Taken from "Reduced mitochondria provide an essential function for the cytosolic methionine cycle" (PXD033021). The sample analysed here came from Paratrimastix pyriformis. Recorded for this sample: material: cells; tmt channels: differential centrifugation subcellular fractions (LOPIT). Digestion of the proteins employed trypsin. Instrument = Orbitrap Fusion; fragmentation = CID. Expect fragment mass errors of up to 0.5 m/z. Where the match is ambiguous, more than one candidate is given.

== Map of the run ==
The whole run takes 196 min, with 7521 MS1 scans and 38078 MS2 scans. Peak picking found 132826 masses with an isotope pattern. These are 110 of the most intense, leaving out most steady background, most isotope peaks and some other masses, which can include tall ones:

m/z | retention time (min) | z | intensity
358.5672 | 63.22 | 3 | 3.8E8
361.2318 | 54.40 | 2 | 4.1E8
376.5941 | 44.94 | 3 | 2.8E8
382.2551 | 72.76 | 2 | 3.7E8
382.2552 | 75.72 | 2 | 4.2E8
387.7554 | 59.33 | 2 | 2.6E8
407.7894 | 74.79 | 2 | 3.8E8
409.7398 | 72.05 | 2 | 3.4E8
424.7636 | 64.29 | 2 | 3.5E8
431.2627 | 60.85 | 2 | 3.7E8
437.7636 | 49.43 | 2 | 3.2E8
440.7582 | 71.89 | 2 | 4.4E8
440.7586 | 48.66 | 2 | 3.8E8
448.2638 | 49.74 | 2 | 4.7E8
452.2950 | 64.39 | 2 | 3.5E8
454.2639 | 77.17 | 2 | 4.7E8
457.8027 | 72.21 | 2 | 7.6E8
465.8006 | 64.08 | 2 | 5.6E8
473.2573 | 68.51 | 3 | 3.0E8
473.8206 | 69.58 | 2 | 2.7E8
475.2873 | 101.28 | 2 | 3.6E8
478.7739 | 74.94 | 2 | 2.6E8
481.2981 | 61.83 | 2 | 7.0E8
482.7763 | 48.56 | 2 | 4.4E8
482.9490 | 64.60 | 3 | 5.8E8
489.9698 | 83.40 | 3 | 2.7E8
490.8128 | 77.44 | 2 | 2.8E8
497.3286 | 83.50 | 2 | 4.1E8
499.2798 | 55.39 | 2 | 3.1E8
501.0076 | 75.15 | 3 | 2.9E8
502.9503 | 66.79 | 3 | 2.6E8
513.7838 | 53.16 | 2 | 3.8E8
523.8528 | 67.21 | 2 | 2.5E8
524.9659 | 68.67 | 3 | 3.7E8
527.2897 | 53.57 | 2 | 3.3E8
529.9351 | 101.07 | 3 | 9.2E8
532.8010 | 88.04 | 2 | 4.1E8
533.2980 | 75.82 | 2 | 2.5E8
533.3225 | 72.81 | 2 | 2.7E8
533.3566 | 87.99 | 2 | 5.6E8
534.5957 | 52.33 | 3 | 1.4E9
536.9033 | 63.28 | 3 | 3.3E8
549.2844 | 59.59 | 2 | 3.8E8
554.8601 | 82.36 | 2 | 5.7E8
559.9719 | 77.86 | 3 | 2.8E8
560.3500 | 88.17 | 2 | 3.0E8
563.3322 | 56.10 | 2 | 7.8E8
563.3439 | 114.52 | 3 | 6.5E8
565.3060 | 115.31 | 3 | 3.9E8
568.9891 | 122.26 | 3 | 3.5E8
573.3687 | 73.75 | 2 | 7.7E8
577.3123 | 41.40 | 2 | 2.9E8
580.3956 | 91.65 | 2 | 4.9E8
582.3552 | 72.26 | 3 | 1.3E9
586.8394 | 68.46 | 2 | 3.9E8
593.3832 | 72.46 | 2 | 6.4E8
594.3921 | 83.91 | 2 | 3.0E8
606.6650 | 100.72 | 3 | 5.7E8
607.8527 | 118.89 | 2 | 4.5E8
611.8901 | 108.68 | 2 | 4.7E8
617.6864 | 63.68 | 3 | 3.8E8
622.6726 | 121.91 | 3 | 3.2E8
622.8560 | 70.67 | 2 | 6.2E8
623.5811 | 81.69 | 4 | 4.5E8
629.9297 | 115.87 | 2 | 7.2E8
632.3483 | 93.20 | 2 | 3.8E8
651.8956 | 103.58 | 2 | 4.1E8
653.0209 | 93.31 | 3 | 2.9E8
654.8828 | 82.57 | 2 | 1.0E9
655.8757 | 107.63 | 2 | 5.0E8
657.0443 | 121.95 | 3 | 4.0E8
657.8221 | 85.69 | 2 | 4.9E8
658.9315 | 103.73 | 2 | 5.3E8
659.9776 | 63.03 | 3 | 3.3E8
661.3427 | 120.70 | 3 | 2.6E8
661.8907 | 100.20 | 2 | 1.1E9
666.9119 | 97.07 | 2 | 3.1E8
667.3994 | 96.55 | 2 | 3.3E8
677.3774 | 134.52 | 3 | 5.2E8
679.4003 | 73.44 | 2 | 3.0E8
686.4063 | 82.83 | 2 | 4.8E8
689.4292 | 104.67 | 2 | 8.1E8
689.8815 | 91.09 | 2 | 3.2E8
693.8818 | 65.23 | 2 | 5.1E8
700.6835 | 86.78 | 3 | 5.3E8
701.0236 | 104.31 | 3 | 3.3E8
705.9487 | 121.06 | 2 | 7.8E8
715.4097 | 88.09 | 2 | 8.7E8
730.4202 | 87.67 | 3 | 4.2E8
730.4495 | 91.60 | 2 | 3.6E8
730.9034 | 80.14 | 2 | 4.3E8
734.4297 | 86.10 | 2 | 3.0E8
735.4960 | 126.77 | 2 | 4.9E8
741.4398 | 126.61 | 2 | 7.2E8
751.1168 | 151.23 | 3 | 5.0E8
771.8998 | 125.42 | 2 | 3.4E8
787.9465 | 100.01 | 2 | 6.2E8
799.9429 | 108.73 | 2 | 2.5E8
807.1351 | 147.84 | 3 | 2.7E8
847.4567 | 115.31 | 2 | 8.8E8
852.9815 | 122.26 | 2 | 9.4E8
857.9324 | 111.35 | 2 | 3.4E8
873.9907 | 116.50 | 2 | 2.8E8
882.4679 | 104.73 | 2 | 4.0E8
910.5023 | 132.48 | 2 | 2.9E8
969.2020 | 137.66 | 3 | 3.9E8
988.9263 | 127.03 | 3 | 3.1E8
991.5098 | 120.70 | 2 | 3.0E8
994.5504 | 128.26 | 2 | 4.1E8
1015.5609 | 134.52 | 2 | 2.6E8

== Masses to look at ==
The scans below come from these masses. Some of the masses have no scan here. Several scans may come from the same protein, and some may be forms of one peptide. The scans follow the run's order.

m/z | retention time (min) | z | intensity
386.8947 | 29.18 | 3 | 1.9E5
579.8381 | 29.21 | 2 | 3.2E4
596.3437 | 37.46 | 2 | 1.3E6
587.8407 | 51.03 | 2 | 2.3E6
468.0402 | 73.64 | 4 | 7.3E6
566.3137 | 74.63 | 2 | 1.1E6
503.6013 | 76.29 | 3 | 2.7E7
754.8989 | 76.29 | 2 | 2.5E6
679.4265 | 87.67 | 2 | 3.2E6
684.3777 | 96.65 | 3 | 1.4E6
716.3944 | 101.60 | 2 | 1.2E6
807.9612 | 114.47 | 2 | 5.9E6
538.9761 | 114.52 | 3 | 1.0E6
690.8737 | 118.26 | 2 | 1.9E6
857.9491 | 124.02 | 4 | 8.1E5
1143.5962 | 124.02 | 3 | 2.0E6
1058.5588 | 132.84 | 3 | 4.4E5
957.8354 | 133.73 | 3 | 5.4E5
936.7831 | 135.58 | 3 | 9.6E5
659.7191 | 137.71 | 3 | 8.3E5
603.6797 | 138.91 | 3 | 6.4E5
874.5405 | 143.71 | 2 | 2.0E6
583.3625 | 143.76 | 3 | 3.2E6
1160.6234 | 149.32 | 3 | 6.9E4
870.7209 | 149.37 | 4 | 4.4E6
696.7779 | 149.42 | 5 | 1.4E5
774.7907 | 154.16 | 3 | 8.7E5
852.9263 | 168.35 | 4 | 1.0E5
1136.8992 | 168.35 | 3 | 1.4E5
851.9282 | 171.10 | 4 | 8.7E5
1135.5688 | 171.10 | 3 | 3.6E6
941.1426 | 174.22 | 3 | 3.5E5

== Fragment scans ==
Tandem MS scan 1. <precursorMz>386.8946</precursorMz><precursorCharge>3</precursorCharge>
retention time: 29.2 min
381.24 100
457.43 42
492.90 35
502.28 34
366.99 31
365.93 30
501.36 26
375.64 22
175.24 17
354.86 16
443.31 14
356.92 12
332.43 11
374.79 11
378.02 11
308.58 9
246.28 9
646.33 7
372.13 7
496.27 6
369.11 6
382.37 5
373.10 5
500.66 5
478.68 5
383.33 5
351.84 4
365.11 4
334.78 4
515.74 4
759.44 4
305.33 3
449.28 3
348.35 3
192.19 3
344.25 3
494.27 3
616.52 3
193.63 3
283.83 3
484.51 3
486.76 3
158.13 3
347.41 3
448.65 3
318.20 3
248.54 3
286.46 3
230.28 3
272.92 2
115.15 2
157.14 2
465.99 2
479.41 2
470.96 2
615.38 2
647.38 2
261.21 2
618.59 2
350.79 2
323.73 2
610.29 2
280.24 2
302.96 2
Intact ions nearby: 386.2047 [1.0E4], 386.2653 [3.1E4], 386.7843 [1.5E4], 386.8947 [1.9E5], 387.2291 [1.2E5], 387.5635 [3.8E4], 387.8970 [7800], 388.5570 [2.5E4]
Interpreted peaks: 175.24 is y1 | 246.28 is y2 | 496.27 is y4 | 332.43 is b3++ | 457.43 is b5++ | 492.90 is b6++ | 381.24 is parent-H2O+++
Assignment: [+229.1629]-RYNIHAR
Assignment confidence: firm
From: Uncharacterized protein (PAPYR_5148, A0ABQ8UIM6)

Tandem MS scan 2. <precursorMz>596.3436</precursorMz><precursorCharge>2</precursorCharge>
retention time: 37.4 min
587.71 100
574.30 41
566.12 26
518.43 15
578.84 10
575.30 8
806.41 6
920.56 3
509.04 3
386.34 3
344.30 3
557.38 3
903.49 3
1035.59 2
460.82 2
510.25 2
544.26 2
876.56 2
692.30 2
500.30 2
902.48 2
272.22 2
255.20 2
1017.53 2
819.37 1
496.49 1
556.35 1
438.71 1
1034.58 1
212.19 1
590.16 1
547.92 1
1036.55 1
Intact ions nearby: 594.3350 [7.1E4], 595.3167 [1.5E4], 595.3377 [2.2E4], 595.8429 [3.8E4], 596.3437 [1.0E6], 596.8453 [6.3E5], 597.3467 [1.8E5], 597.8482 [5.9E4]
Interpreted peaks: 806.41 is y7 | 386.34 is b1 | 920.56 is b6 | 460.82 is b6++ | 1017.53 is b7 | 903.49 is b6-NH3 | 587.71 is parent-H2O++
Assignment: [+229.1629]-RNFTATPR
Assignment confidence: firm
From: protein-synthesizing GTPase (PAPYR_2584, A0ABQ8UPN2)

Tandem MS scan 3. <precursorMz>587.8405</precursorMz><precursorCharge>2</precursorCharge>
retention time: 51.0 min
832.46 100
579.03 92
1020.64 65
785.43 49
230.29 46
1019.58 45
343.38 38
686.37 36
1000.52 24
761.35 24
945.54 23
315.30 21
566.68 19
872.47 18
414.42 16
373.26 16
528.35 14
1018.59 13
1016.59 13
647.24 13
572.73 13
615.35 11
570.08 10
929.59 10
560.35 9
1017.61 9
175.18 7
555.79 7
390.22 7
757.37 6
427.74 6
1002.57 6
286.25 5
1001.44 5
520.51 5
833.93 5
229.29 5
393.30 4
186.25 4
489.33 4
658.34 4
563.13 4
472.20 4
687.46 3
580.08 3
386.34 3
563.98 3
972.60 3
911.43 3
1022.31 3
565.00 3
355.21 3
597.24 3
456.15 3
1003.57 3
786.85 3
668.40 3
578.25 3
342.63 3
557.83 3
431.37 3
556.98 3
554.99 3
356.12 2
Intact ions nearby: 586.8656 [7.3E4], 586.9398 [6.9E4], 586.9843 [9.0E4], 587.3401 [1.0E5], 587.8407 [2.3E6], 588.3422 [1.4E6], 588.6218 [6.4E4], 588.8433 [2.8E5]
Interpreted peaks: 175.18 is y1 | 390.22 is y4 | 489.33 is y5 | 560.35 is y6 | 647.24 is y7 | 761.35 is y8 | 832.46 is y9 | 343.38 is b1 | 414.42 is b2 | 528.35 is b3 | 615.35 is b4 | 686.37 is b5 | 785.43 is b6 | 872.47 is b7 | 929.59 is b8 | 1000.52 is b9 | 373.26 is y4-NH3 | 472.20 is y5-NH3 | 668.40 is b5-H2O | 911.43 is b8-H2O | 315.30 is a1 | 386.34 is a2 | 972.60 is a9 | 579.03 is parent-H2O++ | 687.46 is b5 iso1 | 1001.44 is b9 iso1
Assignment: [+229.1629]-IANSAVSGAR
Assignment confidence: firm
From: 18S rRNA biogenesis protein (PAPYR_6717, A0ABQ8UEM5)

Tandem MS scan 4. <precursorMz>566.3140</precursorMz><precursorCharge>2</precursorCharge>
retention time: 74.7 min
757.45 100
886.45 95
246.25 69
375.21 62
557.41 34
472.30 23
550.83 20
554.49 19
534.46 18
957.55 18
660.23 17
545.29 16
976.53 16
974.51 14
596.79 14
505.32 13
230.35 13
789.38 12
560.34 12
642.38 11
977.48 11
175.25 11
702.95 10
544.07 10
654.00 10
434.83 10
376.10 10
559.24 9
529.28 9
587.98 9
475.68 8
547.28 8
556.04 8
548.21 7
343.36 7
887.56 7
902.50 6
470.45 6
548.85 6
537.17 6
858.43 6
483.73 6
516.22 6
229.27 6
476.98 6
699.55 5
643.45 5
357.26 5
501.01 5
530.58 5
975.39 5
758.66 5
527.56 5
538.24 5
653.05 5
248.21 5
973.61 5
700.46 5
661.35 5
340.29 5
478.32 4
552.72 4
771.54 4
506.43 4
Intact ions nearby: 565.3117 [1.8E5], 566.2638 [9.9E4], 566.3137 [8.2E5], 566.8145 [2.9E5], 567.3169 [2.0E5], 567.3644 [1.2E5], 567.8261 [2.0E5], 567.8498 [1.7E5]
Interpreted peaks: 175.25 is y1 | 246.25 is y2 | 375.21 is y3 | 660.23 is y6 | 789.38 is y7 | 343.36 is b1 | 472.30 is b2 | 529.28 is b3 | 642.38 is b4 | 757.45 is b5 | 886.45 is b6 | 957.55 is b7 | 357.26 is y3-H2O | 557.41 is parent-H2O++ | 376.10 is y3 iso1 | 643.45 is b4 iso1 | 661.35 is y6 iso1 | 887.56 is b6 iso1
Assignment: [+229.1629]-LEGLDEAR
Assignment confidence: good
From: Uncharacterized protein (PAPYR_5148, A0ABQ8UIM6)

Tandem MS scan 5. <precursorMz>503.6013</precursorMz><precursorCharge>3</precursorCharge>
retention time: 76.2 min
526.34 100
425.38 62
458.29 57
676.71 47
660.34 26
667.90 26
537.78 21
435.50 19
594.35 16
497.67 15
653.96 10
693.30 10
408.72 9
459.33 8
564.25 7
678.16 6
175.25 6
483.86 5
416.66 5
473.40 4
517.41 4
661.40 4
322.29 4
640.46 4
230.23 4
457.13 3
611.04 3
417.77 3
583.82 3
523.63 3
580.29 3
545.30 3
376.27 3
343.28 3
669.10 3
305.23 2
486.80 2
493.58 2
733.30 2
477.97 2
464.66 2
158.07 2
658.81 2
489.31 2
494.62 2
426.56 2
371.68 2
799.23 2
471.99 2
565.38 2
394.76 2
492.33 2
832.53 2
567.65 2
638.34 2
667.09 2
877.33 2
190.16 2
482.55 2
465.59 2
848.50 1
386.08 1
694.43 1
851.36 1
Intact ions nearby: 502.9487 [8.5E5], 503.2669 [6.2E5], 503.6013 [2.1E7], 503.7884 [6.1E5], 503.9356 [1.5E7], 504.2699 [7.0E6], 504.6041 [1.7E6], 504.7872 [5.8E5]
Interpreted peaks: 175.25 is y1 | 435.50 is y3 | 564.25 is y4 | 693.30 is y5 | 425.38 is y6++ | 526.34 is y8++ | 583.82 is y9++ | 343.28 is b1 | 458.29 is b2 | 545.30 is b3 | 660.34 is b4 | 408.72 is b5++ | 473.40 is b6++ | 537.78 is b7++ | 594.35 is b8++ | 667.90 is b9++ | 158.07 is y1-NH3 | 305.23 is y2-NH3 | 497.67 is parent-H2O+++ | 459.33 is b2 iso1 | 565.38 is y4 iso1 | 661.40 is b4 iso1 | 694.43 is y5 iso1
Assignment: [+229.1629]-IDSDREELFR
Assignment confidence: firm
From: Xaa-Pro dipeptidase (PAPYR_15, A0ABQ8V168)

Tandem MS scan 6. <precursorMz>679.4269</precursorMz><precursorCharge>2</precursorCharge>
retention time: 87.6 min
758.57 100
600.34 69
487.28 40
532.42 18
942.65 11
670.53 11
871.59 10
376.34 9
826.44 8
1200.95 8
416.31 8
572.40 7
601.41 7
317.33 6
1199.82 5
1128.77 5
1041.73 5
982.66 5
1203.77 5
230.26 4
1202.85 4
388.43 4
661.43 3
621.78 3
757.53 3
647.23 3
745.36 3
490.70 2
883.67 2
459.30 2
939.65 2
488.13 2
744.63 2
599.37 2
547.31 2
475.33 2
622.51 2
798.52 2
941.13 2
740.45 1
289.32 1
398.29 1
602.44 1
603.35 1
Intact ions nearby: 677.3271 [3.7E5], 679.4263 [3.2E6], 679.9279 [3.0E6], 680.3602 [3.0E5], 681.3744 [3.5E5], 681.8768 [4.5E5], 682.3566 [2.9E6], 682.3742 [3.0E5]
Interpreted peaks: 376.34 is y1 | 532.42 is y3 | 661.43 is y4 | 758.57 is y5 | 871.59 is y6 | 942.65 is y7 | 1041.73 is y8 | 317.33 is b1 | 416.31 is b2 | 487.28 is b3 | 600.34 is b4 | 826.44 is b6 | 883.67 is b7 | 982.66 is b8 | 398.29 is b2-H2O | 388.43 is a2 | 459.30 is a3 | 572.40 is a4 | 670.53 is parent-H2O++ | 488.13 is b3 iso1 | 601.41 is b4 iso1
Assignment: [+229.1629]-SVAIPEGVK[+229.1629]
Assignment confidence: firm
From: 60S ribosomal protein L9 (PAPYR_7380, A0ABQ8UD58)

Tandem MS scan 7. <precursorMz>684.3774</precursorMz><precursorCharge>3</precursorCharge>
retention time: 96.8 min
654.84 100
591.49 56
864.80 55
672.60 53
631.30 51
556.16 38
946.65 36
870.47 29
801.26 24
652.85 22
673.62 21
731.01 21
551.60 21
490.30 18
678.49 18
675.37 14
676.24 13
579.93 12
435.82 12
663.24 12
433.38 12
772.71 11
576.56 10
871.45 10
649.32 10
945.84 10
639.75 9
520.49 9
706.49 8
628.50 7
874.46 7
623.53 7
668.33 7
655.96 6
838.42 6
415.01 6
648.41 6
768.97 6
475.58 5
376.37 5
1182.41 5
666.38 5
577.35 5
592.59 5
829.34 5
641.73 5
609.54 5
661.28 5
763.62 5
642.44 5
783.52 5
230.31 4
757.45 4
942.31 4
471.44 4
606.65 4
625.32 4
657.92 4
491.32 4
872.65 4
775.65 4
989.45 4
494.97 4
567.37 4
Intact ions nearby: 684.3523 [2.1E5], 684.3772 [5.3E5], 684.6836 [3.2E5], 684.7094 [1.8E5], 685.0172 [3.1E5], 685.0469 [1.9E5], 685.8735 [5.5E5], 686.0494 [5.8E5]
Interpreted peaks: 376.37 is y1 | 433.38 is y2 | 490.30 is y3 | 591.49 is y4 | 678.49 is y5 | 768.97 is y13++ | 628.50 is b4 | 775.65 is b5 | 551.60 is b8++ | 579.93 is b9++ | 623.53 is b10++ | 731.01 is b12++ | 757.45 is b5-H2O | 772.71 is b13-H2O++ | 801.26 is b14-H2O++ | 491.32 is y3 iso1 | 592.59 is y4 iso1
Assignment: [+229.1629]-GEVLM[+15.9949]VNIGSQSTGGK[+229.1629]
Assignment confidence: good
From: protein-synthesizing GTPase (PAPYR_2584, A0ABQ8UPN2)

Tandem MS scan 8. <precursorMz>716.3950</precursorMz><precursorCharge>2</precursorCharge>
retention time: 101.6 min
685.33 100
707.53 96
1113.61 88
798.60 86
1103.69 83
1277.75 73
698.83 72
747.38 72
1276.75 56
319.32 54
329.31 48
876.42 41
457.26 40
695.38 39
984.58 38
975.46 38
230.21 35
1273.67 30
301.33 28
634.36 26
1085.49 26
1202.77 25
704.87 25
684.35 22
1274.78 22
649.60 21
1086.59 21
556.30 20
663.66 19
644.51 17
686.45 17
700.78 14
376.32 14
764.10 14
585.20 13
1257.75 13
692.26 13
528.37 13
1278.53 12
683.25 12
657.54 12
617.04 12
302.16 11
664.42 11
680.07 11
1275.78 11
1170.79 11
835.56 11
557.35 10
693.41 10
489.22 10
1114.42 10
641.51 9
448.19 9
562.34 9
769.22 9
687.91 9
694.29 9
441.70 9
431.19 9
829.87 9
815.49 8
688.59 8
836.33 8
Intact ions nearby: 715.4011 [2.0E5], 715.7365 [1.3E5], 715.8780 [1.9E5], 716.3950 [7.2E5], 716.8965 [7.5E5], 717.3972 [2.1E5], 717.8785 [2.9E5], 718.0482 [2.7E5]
Interpreted peaks: 319.32 is y3 | 448.19 is y4 | 634.36 is y5 | 747.38 is y6 | 876.42 is y7 | 975.46 is y8 | 1103.69 is y9 | 329.31 is b1 | 457.26 is b2 | 556.30 is b3 | 685.33 is b4 | 798.60 is b5 | 984.58 is b6 | 1113.61 is b7 | 1170.79 is b8 | 1257.75 is b9 | 431.19 is y4-NH3 | 301.33 is a1 | 528.37 is a3 | 657.54 is a4 | 707.53 is parent-H2O++ | 686.45 is b4 iso1 | 1114.42 is b7 iso1
Assignment: [+229.1629]-VQVELWEGSR
Assignment confidence: firm
From: 60S ribosomal protein L9 (PAPYR_7380, A0ABQ8UD58)

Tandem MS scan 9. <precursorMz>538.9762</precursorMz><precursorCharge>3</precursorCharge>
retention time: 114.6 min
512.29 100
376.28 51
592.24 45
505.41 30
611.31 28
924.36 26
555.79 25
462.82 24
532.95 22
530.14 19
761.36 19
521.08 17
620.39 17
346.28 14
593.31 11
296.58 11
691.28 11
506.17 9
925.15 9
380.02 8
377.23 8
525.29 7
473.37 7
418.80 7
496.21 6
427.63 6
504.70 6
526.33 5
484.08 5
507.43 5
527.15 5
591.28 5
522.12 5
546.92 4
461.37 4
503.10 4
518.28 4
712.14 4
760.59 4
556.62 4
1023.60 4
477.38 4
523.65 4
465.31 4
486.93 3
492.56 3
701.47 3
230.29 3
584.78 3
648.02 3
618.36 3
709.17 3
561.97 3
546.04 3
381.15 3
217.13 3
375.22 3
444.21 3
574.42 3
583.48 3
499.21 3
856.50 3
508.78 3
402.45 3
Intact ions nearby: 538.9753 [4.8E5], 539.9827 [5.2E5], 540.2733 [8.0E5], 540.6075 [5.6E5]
Interpreted peaks: 376.28 is y1 | 505.41 is y2 | 592.24 is y3 | 296.58 is y3++ | 691.28 is y4 | 346.28 is y4++ | 427.63 is y5++ | 477.38 is y6++ | 761.36 is b5 | 924.36 is b6 | 462.82 is b6++ | 1023.60 is b7 | 512.29 is b7++ | 555.79 is b8++ | 532.95 is parent-H2O+++ | 593.31 is y3 iso1
Assignment: [+229.1629]-FLDGVYVSEK[+229.1629]
Assignment confidence: firm
From: 60S ribosomal protein L9 (PAPYR_7380, A0ABQ8UD58)

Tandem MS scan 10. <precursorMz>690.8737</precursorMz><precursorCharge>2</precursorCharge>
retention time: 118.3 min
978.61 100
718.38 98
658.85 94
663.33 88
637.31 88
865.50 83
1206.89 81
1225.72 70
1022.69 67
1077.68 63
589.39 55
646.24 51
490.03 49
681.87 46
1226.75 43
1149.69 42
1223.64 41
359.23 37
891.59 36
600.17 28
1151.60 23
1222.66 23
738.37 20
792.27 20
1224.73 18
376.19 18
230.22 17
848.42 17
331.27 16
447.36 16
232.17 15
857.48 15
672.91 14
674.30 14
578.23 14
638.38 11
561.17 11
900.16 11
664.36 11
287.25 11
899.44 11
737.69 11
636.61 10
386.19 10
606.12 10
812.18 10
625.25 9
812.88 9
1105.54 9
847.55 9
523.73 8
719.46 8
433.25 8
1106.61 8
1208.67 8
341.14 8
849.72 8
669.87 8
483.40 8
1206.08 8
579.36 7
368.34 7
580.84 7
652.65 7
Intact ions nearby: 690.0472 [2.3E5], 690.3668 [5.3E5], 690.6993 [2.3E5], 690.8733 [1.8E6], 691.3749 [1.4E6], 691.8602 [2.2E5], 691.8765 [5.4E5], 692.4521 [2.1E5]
Interpreted peaks: 663.33 is y5 | 891.59 is y7 | 1022.69 is y8 | 359.23 is b1 | 589.39 is b3 | 718.38 is b4 | 865.50 is b5 | 978.61 is b6 | 1077.68 is b7 | 287.25 is y2-NH3 | 386.19 is y3-NH3 | 847.55 is b5-H2O | 331.27 is a1 | 681.87 is parent-H2O++ | 664.36 is y5 iso1 | 719.46 is b4 iso1
Assignment: [+229.1629]-EMVEFLVER
Assignment confidence: firm
From: Uncharacterized protein (PAPYR_5148, A0ABQ8UIM6)

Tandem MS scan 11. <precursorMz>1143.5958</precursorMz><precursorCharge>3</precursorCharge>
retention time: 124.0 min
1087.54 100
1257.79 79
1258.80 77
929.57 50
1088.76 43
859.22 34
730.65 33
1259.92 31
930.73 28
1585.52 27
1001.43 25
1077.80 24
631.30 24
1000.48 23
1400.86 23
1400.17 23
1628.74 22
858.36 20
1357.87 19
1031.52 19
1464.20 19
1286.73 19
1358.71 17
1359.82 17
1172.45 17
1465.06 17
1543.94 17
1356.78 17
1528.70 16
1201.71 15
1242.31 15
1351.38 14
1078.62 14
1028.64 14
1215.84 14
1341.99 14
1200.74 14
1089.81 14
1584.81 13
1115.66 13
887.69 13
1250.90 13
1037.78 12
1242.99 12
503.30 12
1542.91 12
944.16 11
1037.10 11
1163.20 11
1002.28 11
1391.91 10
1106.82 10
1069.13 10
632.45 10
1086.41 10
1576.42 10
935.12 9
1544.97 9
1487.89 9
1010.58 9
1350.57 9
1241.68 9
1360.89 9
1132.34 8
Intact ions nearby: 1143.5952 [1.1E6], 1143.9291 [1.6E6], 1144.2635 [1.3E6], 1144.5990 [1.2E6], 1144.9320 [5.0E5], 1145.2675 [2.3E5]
Interpreted peaks: 503.30 is y4 | 631.30 is y5 | 858.36 is y7 | 929.57 is y8 | 1000.48 is y9 | 1087.54 is y10 | 1200.74 is y11 | 1257.79 is y12 | 1356.78 is y13 | 1542.91 is y15 | 1031.52 is b7 | 1487.89 is b11 | 887.69 is b14++ | 944.16 is b15++ | 1001.43 is b16++ | 1037.10 is b17++ | 1086.41 is b18++ | 1250.90 is b22++ | 1400.17 is b25++ | 1464.20 is b26++ | 1584.81 is b28++ | 935.12 is b15-H2O++ | 1241.68 is b22-H2O++ | 632.45 is y5 iso1 | 930.73 is y8 iso1 | 1258.80 is y12 iso1
Assignment: SENVK[+229.1629]DEITIEGNDIDAVGLSAAQVQQISR
Assignment confidence: firm
From: 60S ribosomal protein L9 (PAPYR_7380, A0ABQ8UD58)

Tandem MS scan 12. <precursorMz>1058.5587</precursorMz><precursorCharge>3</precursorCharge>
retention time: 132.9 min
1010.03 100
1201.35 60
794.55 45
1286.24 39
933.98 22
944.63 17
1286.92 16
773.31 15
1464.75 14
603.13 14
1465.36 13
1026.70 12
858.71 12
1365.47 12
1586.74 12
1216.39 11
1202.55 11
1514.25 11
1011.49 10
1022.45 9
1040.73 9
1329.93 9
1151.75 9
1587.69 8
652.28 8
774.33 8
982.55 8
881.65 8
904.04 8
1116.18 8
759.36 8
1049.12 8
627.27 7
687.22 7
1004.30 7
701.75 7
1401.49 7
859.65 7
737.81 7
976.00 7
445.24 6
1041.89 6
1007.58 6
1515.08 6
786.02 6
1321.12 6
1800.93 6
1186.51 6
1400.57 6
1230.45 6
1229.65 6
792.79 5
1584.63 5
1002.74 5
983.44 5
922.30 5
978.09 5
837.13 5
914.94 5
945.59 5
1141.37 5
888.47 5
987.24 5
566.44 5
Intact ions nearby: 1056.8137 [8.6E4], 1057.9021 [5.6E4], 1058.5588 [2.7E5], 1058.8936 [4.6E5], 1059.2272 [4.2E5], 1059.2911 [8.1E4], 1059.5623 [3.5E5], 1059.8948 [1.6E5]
Interpreted peaks: 445.24 is y4 | 603.13 is y6 | 773.31 is y8 | 1586.74 is y16 | 1800.93 is y18 | 566.44 is b6++ | 687.22 is b8++ | 737.81 is b9++ | 794.55 is b10++ | 858.71 is b11++ | 944.63 is b13++ | 1116.18 is b16++ | 1151.75 is b17++ | 1201.35 is b18++ | 1229.65 is b19++ | 1286.24 is b20++ | 1329.93 is b21++ | 1365.47 is b22++ | 1464.75 is b24++ | 1514.25 is b25++ | 774.33 is y8 iso1
Assignment: [+229.1629]-SENVK[+229.1629]DEITIEGNDIDAVGLSAAQVQ
Assignment confidence: firm
From: 60S ribosomal protein L9 (PAPYR_7380, A0ABQ8UD58)

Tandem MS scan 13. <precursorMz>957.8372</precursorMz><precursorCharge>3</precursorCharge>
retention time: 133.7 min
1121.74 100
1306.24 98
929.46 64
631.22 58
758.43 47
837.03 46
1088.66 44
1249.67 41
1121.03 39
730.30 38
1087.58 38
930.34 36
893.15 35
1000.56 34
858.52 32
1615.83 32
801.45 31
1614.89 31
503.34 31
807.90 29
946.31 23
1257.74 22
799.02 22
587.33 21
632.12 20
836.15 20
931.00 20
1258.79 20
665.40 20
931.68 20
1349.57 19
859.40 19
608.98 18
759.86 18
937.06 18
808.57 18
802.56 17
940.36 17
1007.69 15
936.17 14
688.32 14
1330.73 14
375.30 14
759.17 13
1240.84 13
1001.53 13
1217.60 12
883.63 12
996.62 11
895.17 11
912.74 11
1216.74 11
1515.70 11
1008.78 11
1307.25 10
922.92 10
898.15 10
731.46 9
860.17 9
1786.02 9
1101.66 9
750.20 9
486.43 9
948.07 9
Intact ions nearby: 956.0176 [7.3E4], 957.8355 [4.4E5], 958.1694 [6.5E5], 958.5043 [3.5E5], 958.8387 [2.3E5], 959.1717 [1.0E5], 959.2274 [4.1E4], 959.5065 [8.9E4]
Compared with scan 11, this peptide measures about 557.28 Da lighter. Recurring here: scan 11's y4, y5, y7, y8, y9, y10 and y12. Moved by the same mass, divided by the ion's charge: scan 11's b14++ to 608.98 (b9++ here), b15++ to 665.40 (b10++ here), b17++ to 758.43 (b12++ here), b18++ to 807.90 (b13++ here), b25++ to 1121.03 (b20++ here).
Interpreted peaks: 375.30 is y3 | 503.34 is y4 | 631.22 is y5 | 730.30 is y6 | 858.52 is y7 | 929.46 is y8 | 1000.56 is y9 | 1087.58 is y10 | 1257.74 is y12 | 587.33 is b3 | 688.32 is b4 | 801.45 is b5 | 1101.66 is b8 | 608.98 is b9++ | 665.40 is b10++ | 1515.70 is b12 | 758.43 is b12++ | 1614.89 is b13 | 807.90 is b13++ | 893.15 is b15++ | 1007.69 is b18++ | 1121.03 is b20++ | 1349.57 is b24++ | 799.02 is b13-H2O++ | 632.12 is y5 iso1 | 731.46 is y6 iso1 | 802.56 is b5 iso1 | 859.40 is y7 iso1 | 930.34 is y8 iso1 | 1001.53 is y9 iso1 | 1258.79 is y12 iso1 | 1615.83 is b13 iso1
Assignment: [+229.1629]-DEITIEGNDIDAVGLSAAQVQQISR
Assignment confidence: firm
From: 60S ribosomal protein L9 (PAPYR_7380, A0ABQ8UD58)

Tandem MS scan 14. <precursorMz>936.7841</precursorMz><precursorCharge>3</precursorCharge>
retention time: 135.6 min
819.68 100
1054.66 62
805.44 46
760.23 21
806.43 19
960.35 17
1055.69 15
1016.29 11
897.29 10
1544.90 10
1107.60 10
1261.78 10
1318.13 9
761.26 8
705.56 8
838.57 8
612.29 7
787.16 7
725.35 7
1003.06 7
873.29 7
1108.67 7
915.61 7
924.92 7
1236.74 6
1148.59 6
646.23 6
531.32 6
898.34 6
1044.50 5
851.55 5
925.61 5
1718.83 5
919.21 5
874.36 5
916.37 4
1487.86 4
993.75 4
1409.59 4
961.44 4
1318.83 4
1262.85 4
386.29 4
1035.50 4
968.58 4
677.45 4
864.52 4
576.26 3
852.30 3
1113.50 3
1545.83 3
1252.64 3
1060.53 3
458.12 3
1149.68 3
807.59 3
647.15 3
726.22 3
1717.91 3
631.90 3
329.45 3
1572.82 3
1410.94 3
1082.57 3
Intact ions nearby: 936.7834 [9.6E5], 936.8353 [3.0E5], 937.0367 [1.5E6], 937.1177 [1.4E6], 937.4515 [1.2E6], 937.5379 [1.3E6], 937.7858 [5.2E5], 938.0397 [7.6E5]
Interpreted peaks: 531.32 is y4 | 646.23 is y5 | 760.23 is y6 | 873.29 is y7 | 960.35 is y8 | 1107.60 is y9 | 576.26 is b3 | 677.45 is b4 | 805.44 is b5 | 1060.53 is b8 | 1409.59 is b11 | 705.56 is b11++ | 1572.82 is b12 | 851.55 is b13++ | 924.92 is b14++ | 968.58 is b15++ | 647.15 is y5 iso1 | 761.26 is y6 iso1 | 806.43 is b5 iso1 | 874.36 is y7 iso1 | 961.44 is y8 iso1 | 1108.67 is y9 iso1
Assignment: [+229.1629]-FQATQPGTSDFYEFSLNDDQLR
Assignment confidence: firm
From: Uncharacterized protein (PAPYR_5148, A0ABQ8UIM6)

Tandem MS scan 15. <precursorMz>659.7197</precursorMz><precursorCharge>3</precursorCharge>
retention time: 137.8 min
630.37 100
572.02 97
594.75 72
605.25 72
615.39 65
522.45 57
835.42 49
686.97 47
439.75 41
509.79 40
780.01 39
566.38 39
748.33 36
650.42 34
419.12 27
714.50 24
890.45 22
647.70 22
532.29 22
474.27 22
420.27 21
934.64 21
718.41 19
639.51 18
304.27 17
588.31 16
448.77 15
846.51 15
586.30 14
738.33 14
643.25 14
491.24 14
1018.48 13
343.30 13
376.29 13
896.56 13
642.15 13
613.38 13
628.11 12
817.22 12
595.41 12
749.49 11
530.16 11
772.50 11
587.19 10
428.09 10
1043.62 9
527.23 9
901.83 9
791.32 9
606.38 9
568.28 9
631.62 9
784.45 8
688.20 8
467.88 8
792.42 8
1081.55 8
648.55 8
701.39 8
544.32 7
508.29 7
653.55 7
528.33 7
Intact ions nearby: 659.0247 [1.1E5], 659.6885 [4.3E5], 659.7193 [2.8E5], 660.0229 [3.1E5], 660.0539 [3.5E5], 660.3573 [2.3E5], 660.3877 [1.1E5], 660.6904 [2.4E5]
Interpreted peaks: 376.29 is y1 | 491.24 is y2 | 605.25 is y3 | 718.41 is y4 | 846.51 is y6 | 784.45 is b5 | 1018.48 is b7 | 509.79 is b7++ | 566.38 is b8++ | 594.75 is b9++ | 630.37 is b10++ | 686.97 is b11++ | 701.39 is y4-NH3 | 772.50 is y5-NH3 | 474.27 is y2-NH3 or b6++ | 588.31 is y3-NH3 or y9-H2O++ | 606.38 is y3 iso1
Assignment: [+229.1629]-ALEQLYALGALNDK[+229.1629]
Assignment confidence: good
From: RNA helicase (PAPYR_7523, A0ABQ8UGY0)

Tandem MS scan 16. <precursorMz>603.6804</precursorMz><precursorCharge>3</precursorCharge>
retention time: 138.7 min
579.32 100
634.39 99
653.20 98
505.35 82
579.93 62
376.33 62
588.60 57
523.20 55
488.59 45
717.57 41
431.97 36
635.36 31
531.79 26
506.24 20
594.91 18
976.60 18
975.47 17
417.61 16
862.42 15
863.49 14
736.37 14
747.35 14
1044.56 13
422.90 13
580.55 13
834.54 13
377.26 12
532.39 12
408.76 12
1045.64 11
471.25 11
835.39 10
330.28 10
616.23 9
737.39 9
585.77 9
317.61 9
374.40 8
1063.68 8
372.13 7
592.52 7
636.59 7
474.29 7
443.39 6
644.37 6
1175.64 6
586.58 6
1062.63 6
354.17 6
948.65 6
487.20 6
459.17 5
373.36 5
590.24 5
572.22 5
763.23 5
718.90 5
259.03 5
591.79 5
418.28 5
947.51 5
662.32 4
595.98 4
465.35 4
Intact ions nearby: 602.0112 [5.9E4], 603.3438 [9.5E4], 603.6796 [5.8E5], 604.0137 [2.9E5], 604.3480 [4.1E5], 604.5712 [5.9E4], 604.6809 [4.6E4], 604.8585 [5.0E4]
Interpreted peaks: 376.33 is y1 | 505.35 is y2 | 634.39 is y3 | 317.61 is y3++ | 747.35 is y4 | 374.40 is y4++ | 834.54 is y5 | 417.61 is y5++ | 947.51 is y6 | 474.29 is y6++ | 662.32 is b3 | 862.42 is b5 | 431.97 is b5++ | 975.47 is b6 | 488.59 is b6++ | 1062.63 is b7 | 531.79 is b7++ | 1175.64 is b8 | 588.60 is b8++ | 653.20 is b9++ | 717.57 is b10++ | 408.76 is y5-H2O++ | 465.35 is y6-H2O++ | 422.90 is b5-H2O++ | 1044.56 is b7-H2O | 579.32 is b8-H2O++ | 377.26 is y1 iso1 | 506.24 is y2 iso1 | 635.36 is y3 iso1
Assignment: [+229.1629]-VWM[+15.9949]TVLSLEEK[+229.1629]
Assignment confidence: firm
From: Xaa-Pro dipeptidase (PAPYR_15, A0ABQ8V168)

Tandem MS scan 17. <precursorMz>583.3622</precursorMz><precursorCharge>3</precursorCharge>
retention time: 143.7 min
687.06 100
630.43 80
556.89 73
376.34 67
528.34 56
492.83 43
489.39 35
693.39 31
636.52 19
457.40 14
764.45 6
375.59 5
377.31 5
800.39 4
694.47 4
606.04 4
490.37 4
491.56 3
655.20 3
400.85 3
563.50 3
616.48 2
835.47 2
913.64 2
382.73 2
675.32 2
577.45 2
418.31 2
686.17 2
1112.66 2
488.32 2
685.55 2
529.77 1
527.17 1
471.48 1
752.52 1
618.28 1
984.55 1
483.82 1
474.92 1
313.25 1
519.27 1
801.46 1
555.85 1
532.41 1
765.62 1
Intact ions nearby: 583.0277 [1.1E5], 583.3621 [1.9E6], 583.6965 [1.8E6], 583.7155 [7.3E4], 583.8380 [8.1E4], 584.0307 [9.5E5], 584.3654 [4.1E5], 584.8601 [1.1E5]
Interpreted peaks: 376.34 is y1 | 489.39 is y2 | 636.52 is y3 | 693.39 is y4 | 764.45 is y5 | 382.73 is y5++ | 835.47 is y6 | 800.39 is b6 | 400.85 is b6++ | 913.64 is b7 | 457.40 is b7++ | 492.83 is b8++ | 528.34 is b9++ | 1112.66 is b10 | 556.89 is b10++ | 687.06 is b12++ | 675.32 is y4-H2O | 630.43 is b4 or b11++ | 577.45 is parent-H2O+++ | 377.31 is y1 iso1 | 490.37 is y2 iso1 | 694.47 is y4 iso1 | 765.62 is y5 iso1 | 801.46 is b6 iso1
Assignment: [+229.1629]-VTAEGLLAAGFLK[+229.1629]
Assignment confidence: firm
From: Xaa-Pro dipeptidase (PAPYR_15, A0ABQ8V168)

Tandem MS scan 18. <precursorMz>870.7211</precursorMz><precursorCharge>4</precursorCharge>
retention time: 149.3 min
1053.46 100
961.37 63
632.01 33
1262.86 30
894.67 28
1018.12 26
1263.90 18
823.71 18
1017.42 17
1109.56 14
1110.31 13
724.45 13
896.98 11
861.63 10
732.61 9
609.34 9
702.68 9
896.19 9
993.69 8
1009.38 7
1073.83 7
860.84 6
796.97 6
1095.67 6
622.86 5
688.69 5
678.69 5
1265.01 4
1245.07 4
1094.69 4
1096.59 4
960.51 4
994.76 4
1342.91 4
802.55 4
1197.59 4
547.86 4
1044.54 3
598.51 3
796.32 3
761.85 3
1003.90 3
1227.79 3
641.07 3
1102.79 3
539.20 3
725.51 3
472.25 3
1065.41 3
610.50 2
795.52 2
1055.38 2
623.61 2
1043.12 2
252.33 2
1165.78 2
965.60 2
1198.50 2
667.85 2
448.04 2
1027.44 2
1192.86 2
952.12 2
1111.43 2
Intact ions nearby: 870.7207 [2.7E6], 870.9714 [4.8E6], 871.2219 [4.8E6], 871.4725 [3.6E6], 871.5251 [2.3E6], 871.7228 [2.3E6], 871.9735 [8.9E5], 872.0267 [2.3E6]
Interpreted peaks: 609.34 is y5 | 724.45 is y6 | 823.71 is y7 | 894.67 is y8 | 993.69 is y9 | 1094.69 is y10 | 1165.78 is y11 | 1262.86 is y12 | 632.01 is y12++ | 1073.83 is y20++ | 802.55 is b5 | 965.60 is b6 | 1197.59 is b8 | 732.61 is b10++ | 961.37 is b14++ | 1017.42 is b15++ | 1053.46 is b16++ | 1109.56 is b17++ | 610.50 is y5 iso1 | 725.51 is y6 iso1 | 994.76 is y9 iso1 | 1198.50 is b8 iso1 | 1263.90 is y12 iso1
Assignment: [+229.1629]-VFVLNYMTHEQEAELALPATVAVDHAILR
Assignment confidence: firm
From: Xaa-Pro dipeptidase (PAPYR_15, A0ABQ8V168)

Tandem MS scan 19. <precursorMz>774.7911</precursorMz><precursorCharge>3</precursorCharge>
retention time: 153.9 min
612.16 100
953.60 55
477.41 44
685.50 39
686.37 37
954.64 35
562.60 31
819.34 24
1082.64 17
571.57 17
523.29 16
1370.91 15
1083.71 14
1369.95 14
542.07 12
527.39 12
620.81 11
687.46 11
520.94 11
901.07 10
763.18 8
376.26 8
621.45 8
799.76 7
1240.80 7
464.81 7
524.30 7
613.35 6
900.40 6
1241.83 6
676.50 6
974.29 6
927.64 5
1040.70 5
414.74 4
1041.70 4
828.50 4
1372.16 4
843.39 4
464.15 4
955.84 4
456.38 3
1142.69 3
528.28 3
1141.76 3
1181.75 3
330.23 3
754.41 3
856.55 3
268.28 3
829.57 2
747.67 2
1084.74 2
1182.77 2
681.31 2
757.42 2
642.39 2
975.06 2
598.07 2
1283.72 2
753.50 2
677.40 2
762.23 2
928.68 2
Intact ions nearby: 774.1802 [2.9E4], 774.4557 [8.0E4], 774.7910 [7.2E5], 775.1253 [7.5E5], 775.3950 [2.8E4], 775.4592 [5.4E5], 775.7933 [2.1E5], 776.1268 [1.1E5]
Interpreted peaks: 376.26 is y1 | 523.29 is y2 | 856.55 is y5 | 953.60 is y6 | 477.41 is y6++ | 1082.64 is y7 | 542.07 is y7++ | 1181.75 is y8 | 456.38 is b2 | 527.39 is b3 | 828.50 is b6 | 927.64 is b7 | 1040.70 is b8 | 520.94 is b8++ | 1141.76 is b9 | 571.57 is b9++ | 1240.80 is b10 | 620.81 is b10++ | 1369.95 is b11 | 685.50 is b11++ | 819.34 is b14++ | 974.29 is b16++ | 562.60 is b9-H2O++ | 612.16 is b10-H2O++ | 676.50 is b11-H2O++ | 753.50 is b13-H2O++ | 524.30 is y2 iso1 | 528.28 is b3 iso1 | 829.57 is b6 iso1 | 928.68 is b7 iso1 | 954.64 is y6 iso1 | 1041.70 is b8 iso1 | 1083.71 is y7 iso1 | 1182.77 is y8 iso1 | 1241.83 is b10 iso1
Assignment: [+229.1629]-ILAPGM[+15.9949]VLTVEPGIYFK[+229.1629]
Assignment confidence: firm
From: Xaa-Pro dipeptidase (PAPYR_15, A0ABQ8V168)

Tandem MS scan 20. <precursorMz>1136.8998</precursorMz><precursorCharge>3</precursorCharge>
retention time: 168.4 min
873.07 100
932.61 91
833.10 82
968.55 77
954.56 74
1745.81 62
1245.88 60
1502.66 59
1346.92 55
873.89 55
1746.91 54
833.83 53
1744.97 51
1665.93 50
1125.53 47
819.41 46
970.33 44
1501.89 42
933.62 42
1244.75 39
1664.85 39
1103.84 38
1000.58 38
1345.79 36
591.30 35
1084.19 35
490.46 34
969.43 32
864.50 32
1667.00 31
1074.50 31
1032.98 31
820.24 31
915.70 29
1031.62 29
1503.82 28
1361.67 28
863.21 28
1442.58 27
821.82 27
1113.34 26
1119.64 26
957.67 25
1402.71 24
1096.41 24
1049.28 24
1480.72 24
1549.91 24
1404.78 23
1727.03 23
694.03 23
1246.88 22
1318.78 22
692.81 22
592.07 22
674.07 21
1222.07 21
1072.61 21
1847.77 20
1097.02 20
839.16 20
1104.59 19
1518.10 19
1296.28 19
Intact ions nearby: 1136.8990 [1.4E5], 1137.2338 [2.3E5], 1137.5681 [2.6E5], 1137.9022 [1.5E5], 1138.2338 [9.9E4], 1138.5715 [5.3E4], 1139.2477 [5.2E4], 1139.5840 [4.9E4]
Interpreted peaks: 490.46 is y2 | 591.30 is y3 | 819.41 is y5 | 932.61 is y6 | 1031.62 is y7 | 1664.85 is y12 | 833.10 is y12++ | 954.56 is y14++ | 1032.98 is y16++ | 968.55 is b6 | 1244.75 is b8 | 1345.79 is b9 | 1402.71 is b10 | 1501.89 is b11 | 1744.97 is b13 | 873.07 is b13++ | 915.70 is y6-NH3 | 1549.91 is y11-H2O | 820.24 is y5 iso1 | 933.62 is y6 iso1 | 969.43 is b6 iso1 | 1745.81 is b13 iso1
Assignment: [+229.1629]-QDSNFFYLTGVNEPDC[+57.0215]W[+3.9949]AVLDLTNK[+229.1629]
Assignment confidence: good
From: Xaa-Pro dipeptidase (PAPYR_15, A0ABQ8V168)

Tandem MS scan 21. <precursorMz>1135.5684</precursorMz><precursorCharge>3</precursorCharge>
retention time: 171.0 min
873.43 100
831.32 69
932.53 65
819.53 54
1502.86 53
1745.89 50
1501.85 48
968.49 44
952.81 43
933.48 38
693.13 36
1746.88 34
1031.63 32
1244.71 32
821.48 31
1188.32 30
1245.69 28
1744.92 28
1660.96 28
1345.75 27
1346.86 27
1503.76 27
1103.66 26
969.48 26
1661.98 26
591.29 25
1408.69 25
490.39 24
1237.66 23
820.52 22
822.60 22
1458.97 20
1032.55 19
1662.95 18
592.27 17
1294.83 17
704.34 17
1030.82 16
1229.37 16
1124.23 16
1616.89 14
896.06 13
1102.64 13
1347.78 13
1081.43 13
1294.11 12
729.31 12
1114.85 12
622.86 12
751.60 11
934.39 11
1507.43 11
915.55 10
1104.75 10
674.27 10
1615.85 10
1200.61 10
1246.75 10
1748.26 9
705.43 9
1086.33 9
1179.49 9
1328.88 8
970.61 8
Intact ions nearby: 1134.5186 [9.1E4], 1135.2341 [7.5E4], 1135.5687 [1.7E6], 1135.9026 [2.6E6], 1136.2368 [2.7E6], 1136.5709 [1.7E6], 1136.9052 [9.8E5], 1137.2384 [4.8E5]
Compared with scan 20, the neutral mass is about 3.99 Da lighter. Shared peaks include that scan's b9, b11, b13, y2, y3, y5, y6 and y7. Moved by the same mass, divided by the ion's charge: that scan's y12 to 1660.96, y12++ to 831.32, y14++ to 952.81, y16++ to 1030.82.
Interpreted peaks: 490.39 is y2 | 591.29 is y3 | 819.53 is y5 | 932.53 is y6 | 1031.63 is y7 | 1102.64 is y8 | 1660.96 is y12 | 831.32 is y12++ | 952.81 is y14++ | 1030.82 is y16++ | 1081.43 is y17++ | 674.27 is b4 | 821.48 is b5 | 968.49 is b6 | 1244.71 is b8 | 1345.75 is b9 | 1501.85 is b11 | 751.60 is b11++ | 1615.85 is b12 | 1744.92 is b13 | 1103.66 is a7 | 820.52 is y5 iso1 | 933.48 is y6 iso1 | 969.48 is b6 iso1 | 1032.55 is y7 iso1 | 1245.69 is b8 iso1 | 1346.86 is b9 iso1 | 1502.86 is b11 iso1 | 1661.98 is y12 iso1
Assignment: [+229.1629]-QDSNFFYLTGVNEPDC[+57.0215]WAVLDLTNK[+229.1629]
Assignment confidence: firm
From: Xaa-Pro dipeptidase (PAPYR_15, A0ABQ8V168)

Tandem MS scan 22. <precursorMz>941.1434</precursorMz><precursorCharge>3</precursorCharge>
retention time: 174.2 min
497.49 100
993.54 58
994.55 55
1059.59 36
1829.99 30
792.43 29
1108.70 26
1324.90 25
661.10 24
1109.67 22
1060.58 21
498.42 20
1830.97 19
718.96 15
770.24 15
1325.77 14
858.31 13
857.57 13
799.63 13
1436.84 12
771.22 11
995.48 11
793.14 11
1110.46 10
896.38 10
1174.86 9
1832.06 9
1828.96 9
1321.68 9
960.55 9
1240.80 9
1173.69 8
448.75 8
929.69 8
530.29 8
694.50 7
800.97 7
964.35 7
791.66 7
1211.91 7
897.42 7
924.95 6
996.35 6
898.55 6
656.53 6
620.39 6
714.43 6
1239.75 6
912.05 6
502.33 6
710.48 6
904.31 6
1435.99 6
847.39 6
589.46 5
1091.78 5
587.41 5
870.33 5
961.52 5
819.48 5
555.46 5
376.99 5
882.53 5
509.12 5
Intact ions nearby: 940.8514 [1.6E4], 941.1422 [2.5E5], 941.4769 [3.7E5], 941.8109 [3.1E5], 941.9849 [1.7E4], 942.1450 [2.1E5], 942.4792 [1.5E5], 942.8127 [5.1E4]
Interpreted peaks: 502.33 is y4 | 799.63 is y7 | 896.38 is y8 | 448.75 is y8++ | 993.54 is y9 | 497.49 is y9++ | 1108.70 is y10 | 1239.75 is y11 | 620.39 is y11++ | 847.39 is b6 | 960.55 is b7 | 1059.59 is b8 | 1173.69 is b9 | 661.10 is b10++ | 857.57 is b13++ | 1828.96 is b14 | 714.43 is b5-H2O | 819.48 is a6 | 897.42 is y8 iso1 | 961.52 is b7 iso1 | 1109.67 is y10 iso1
Assignment: [+229.1629]-SMGINDLVNFDFMDPPPAETLIR
Assignment confidence: firm
From: RNA helicase (PAPYR_7523, A0ABQ8UGY0)

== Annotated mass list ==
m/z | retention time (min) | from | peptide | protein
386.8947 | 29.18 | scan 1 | [+229.1629]-RYNIHAR | Uncharacterized protein (A0ABQ8UIM6)
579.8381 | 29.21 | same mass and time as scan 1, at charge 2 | [+229.1629]-RYNIHAR | Uncharacterized protein (A0ABQ8UIM6)
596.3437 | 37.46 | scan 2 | [+229.1629]-RNFTATPR | protein-synthesizing GTPase (A0ABQ8UPN2)
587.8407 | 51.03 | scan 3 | [+229.1629]-IANSAVSGAR | 18S rRNA biogenesis protein (A0ABQ8UEM5)
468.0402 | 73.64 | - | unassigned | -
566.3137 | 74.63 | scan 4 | [+229.1629]-LEGLDEAR | Uncharacterized protein (A0ABQ8UIM6)
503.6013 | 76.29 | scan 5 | [+229.1629]-IDSDREELFR | Xaa-Pro dipeptidase (A0ABQ8V168)
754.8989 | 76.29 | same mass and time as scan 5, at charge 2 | [+229.1629]-IDSDREELFR | Xaa-Pro dipeptidase (A0ABQ8V168)
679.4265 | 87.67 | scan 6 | [+229.1629]-SVAIPEGVK[+229.1629] | 60S ribosomal protein L9 (A0ABQ8UD58)
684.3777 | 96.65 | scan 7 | [+229.1629]-GEVLM[+15.9949]VNIGSQSTGGK[+229.1629] | protein-synthesizing GTPase (A0ABQ8UPN2)
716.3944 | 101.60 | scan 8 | [+229.1629]-VQVELWEGSR | 60S ribosomal protein L9 (A0ABQ8UD58)
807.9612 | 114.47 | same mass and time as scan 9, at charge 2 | [+229.1629]-FLDGVYVSEK[+229.1629] | 60S ribosomal protein L9 (A0ABQ8UD58)
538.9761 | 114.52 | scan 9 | [+229.1629]-FLDGVYVSEK[+229.1629] | 60S ribosomal protein L9 (A0ABQ8UD58)
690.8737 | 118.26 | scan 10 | [+229.1629]-EMVEFLVER | Uncharacterized protein (A0ABQ8UIM6)
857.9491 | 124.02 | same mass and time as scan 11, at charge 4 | SENVK[+229.1629]DEITIEGNDIDAVGLSAAQVQQISR | 60S ribosomal protein L9 (A0ABQ8UD58)
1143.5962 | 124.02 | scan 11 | SENVK[+229.1629]DEITIEGNDIDAVGLSAAQVQQISR | 60S ribosomal protein L9 (A0ABQ8UD58)
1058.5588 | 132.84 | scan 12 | [+229.1629]-SENVK[+229.1629]DEITIEGNDIDAVGLSAAQVQ | 60S ribosomal protein L9 (A0ABQ8UD58)
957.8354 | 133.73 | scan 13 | [+229.1629]-DEITIEGNDIDAVGLSAAQVQQISR | 60S ribosomal protein L9 (A0ABQ8UD58)
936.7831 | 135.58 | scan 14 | [+229.1629]-FQATQPGTSDFYEFSLNDDQLR | Uncharacterized protein (A0ABQ8UIM6)
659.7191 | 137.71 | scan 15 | [+229.1629]-ALEQLYALGALNDK[+229.1629] | RNA helicase (A0ABQ8UGY0)
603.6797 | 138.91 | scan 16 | [+229.1629]-VWM[+15.9949]TVLSLEEK[+229.1629] | Xaa-Pro dipeptidase (A0ABQ8V168)
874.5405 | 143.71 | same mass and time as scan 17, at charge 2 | [+229.1629]-VTAEGLLAAGFLK[+229.1629] | Xaa-Pro dipeptidase (A0ABQ8V168)
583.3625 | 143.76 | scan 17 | [+229.1629]-VTAEGLLAAGFLK[+229.1629] | Xaa-Pro dipeptidase (A0ABQ8V168)
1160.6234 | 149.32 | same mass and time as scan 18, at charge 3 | [+229.1629]-VFVLNYMTHEQEAELALPATVAVDHAILR | Xaa-Pro dipeptidase (A0ABQ8V168)
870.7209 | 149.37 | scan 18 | [+229.1629]-VFVLNYMTHEQEAELALPATVAVDHAILR | Xaa-Pro dipeptidase (A0ABQ8V168)
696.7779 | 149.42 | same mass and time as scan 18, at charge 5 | [+229.1629]-VFVLNYMTHEQEAELALPATVAVDHAILR | Xaa-Pro dipeptidase (A0ABQ8V168)
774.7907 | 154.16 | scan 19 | [+229.1629]-ILAPGM[+15.9949]VLTVEPGIYFK[+229.1629] | Xaa-Pro dipeptidase (A0ABQ8V168)
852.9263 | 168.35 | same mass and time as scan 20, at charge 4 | [+229.1629]-QDSNFFYLTGVNEPDC[+57.0215]W[+3.9949]AVLDLTNK[+229.1629] | Xaa-Pro dipeptidase (A0ABQ8V168)
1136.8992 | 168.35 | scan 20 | [+229.1629]-QDSNFFYLTGVNEPDC[+57.0215]W[+3.9949]AVLDLTNK[+229.1629] | Xaa-Pro dipeptidase (A0ABQ8V168)
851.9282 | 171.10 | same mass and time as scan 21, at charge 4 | [+229.1629]-QDSNFFYLTGVNEPDC[+57.0215]WAVLDLTNK[+229.1629] | Xaa-Pro dipeptidase (A0ABQ8V168)
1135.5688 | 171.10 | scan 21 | [+229.1629]-QDSNFFYLTGVNEPDC[+57.0215]WAVLDLTNK[+229.1629] | Xaa-Pro dipeptidase (A0ABQ8V168)
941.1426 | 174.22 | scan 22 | [+229.1629]-SMGINDLVNFDFMDPPPAETLIR | RNA helicase (A0ABQ8UGY0)

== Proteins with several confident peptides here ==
- Scans 1, 4, 10 and 14: 4 peptides of Uncharacterized protein (PAPYR_5148, A0ABQ8UIM6). These scans cover residues 30-51, 68-76, 333-340 and 352-358 of its 656 residues.
- Scans 2 and 7: 2 peptides of protein-synthesizing GTPase (PAPYR_2584, A0ABQ8UPN2). These scans cover residues 278-285 and 431-446 of its 483 residues.
- Scans 5, 16, 17, 18, 19, 20 and 21: 6 peptides of Xaa-Pro dipeptidase (PAPYR_15, A0ABQ8V168). These scans cover residues 63-97, 112-122, 154-182, 339-351 and 405-421 of its 488 residues.
- Scans 6, 8, 9, 11, 12 and 13: 6 peptides of 60S ribosomal protein L9 (PAPYR_7380, A0ABQ8UD58). These scans cover residues 9-17, 52-61, 134-163 and 172-181 of its 187 residues.
- Scans 15 and 22: 2 peptides of RNA helicase (PAPYR_7523, A0ABQ8UGY0). These scans cover residues 1095-1131 of its 1371 residues.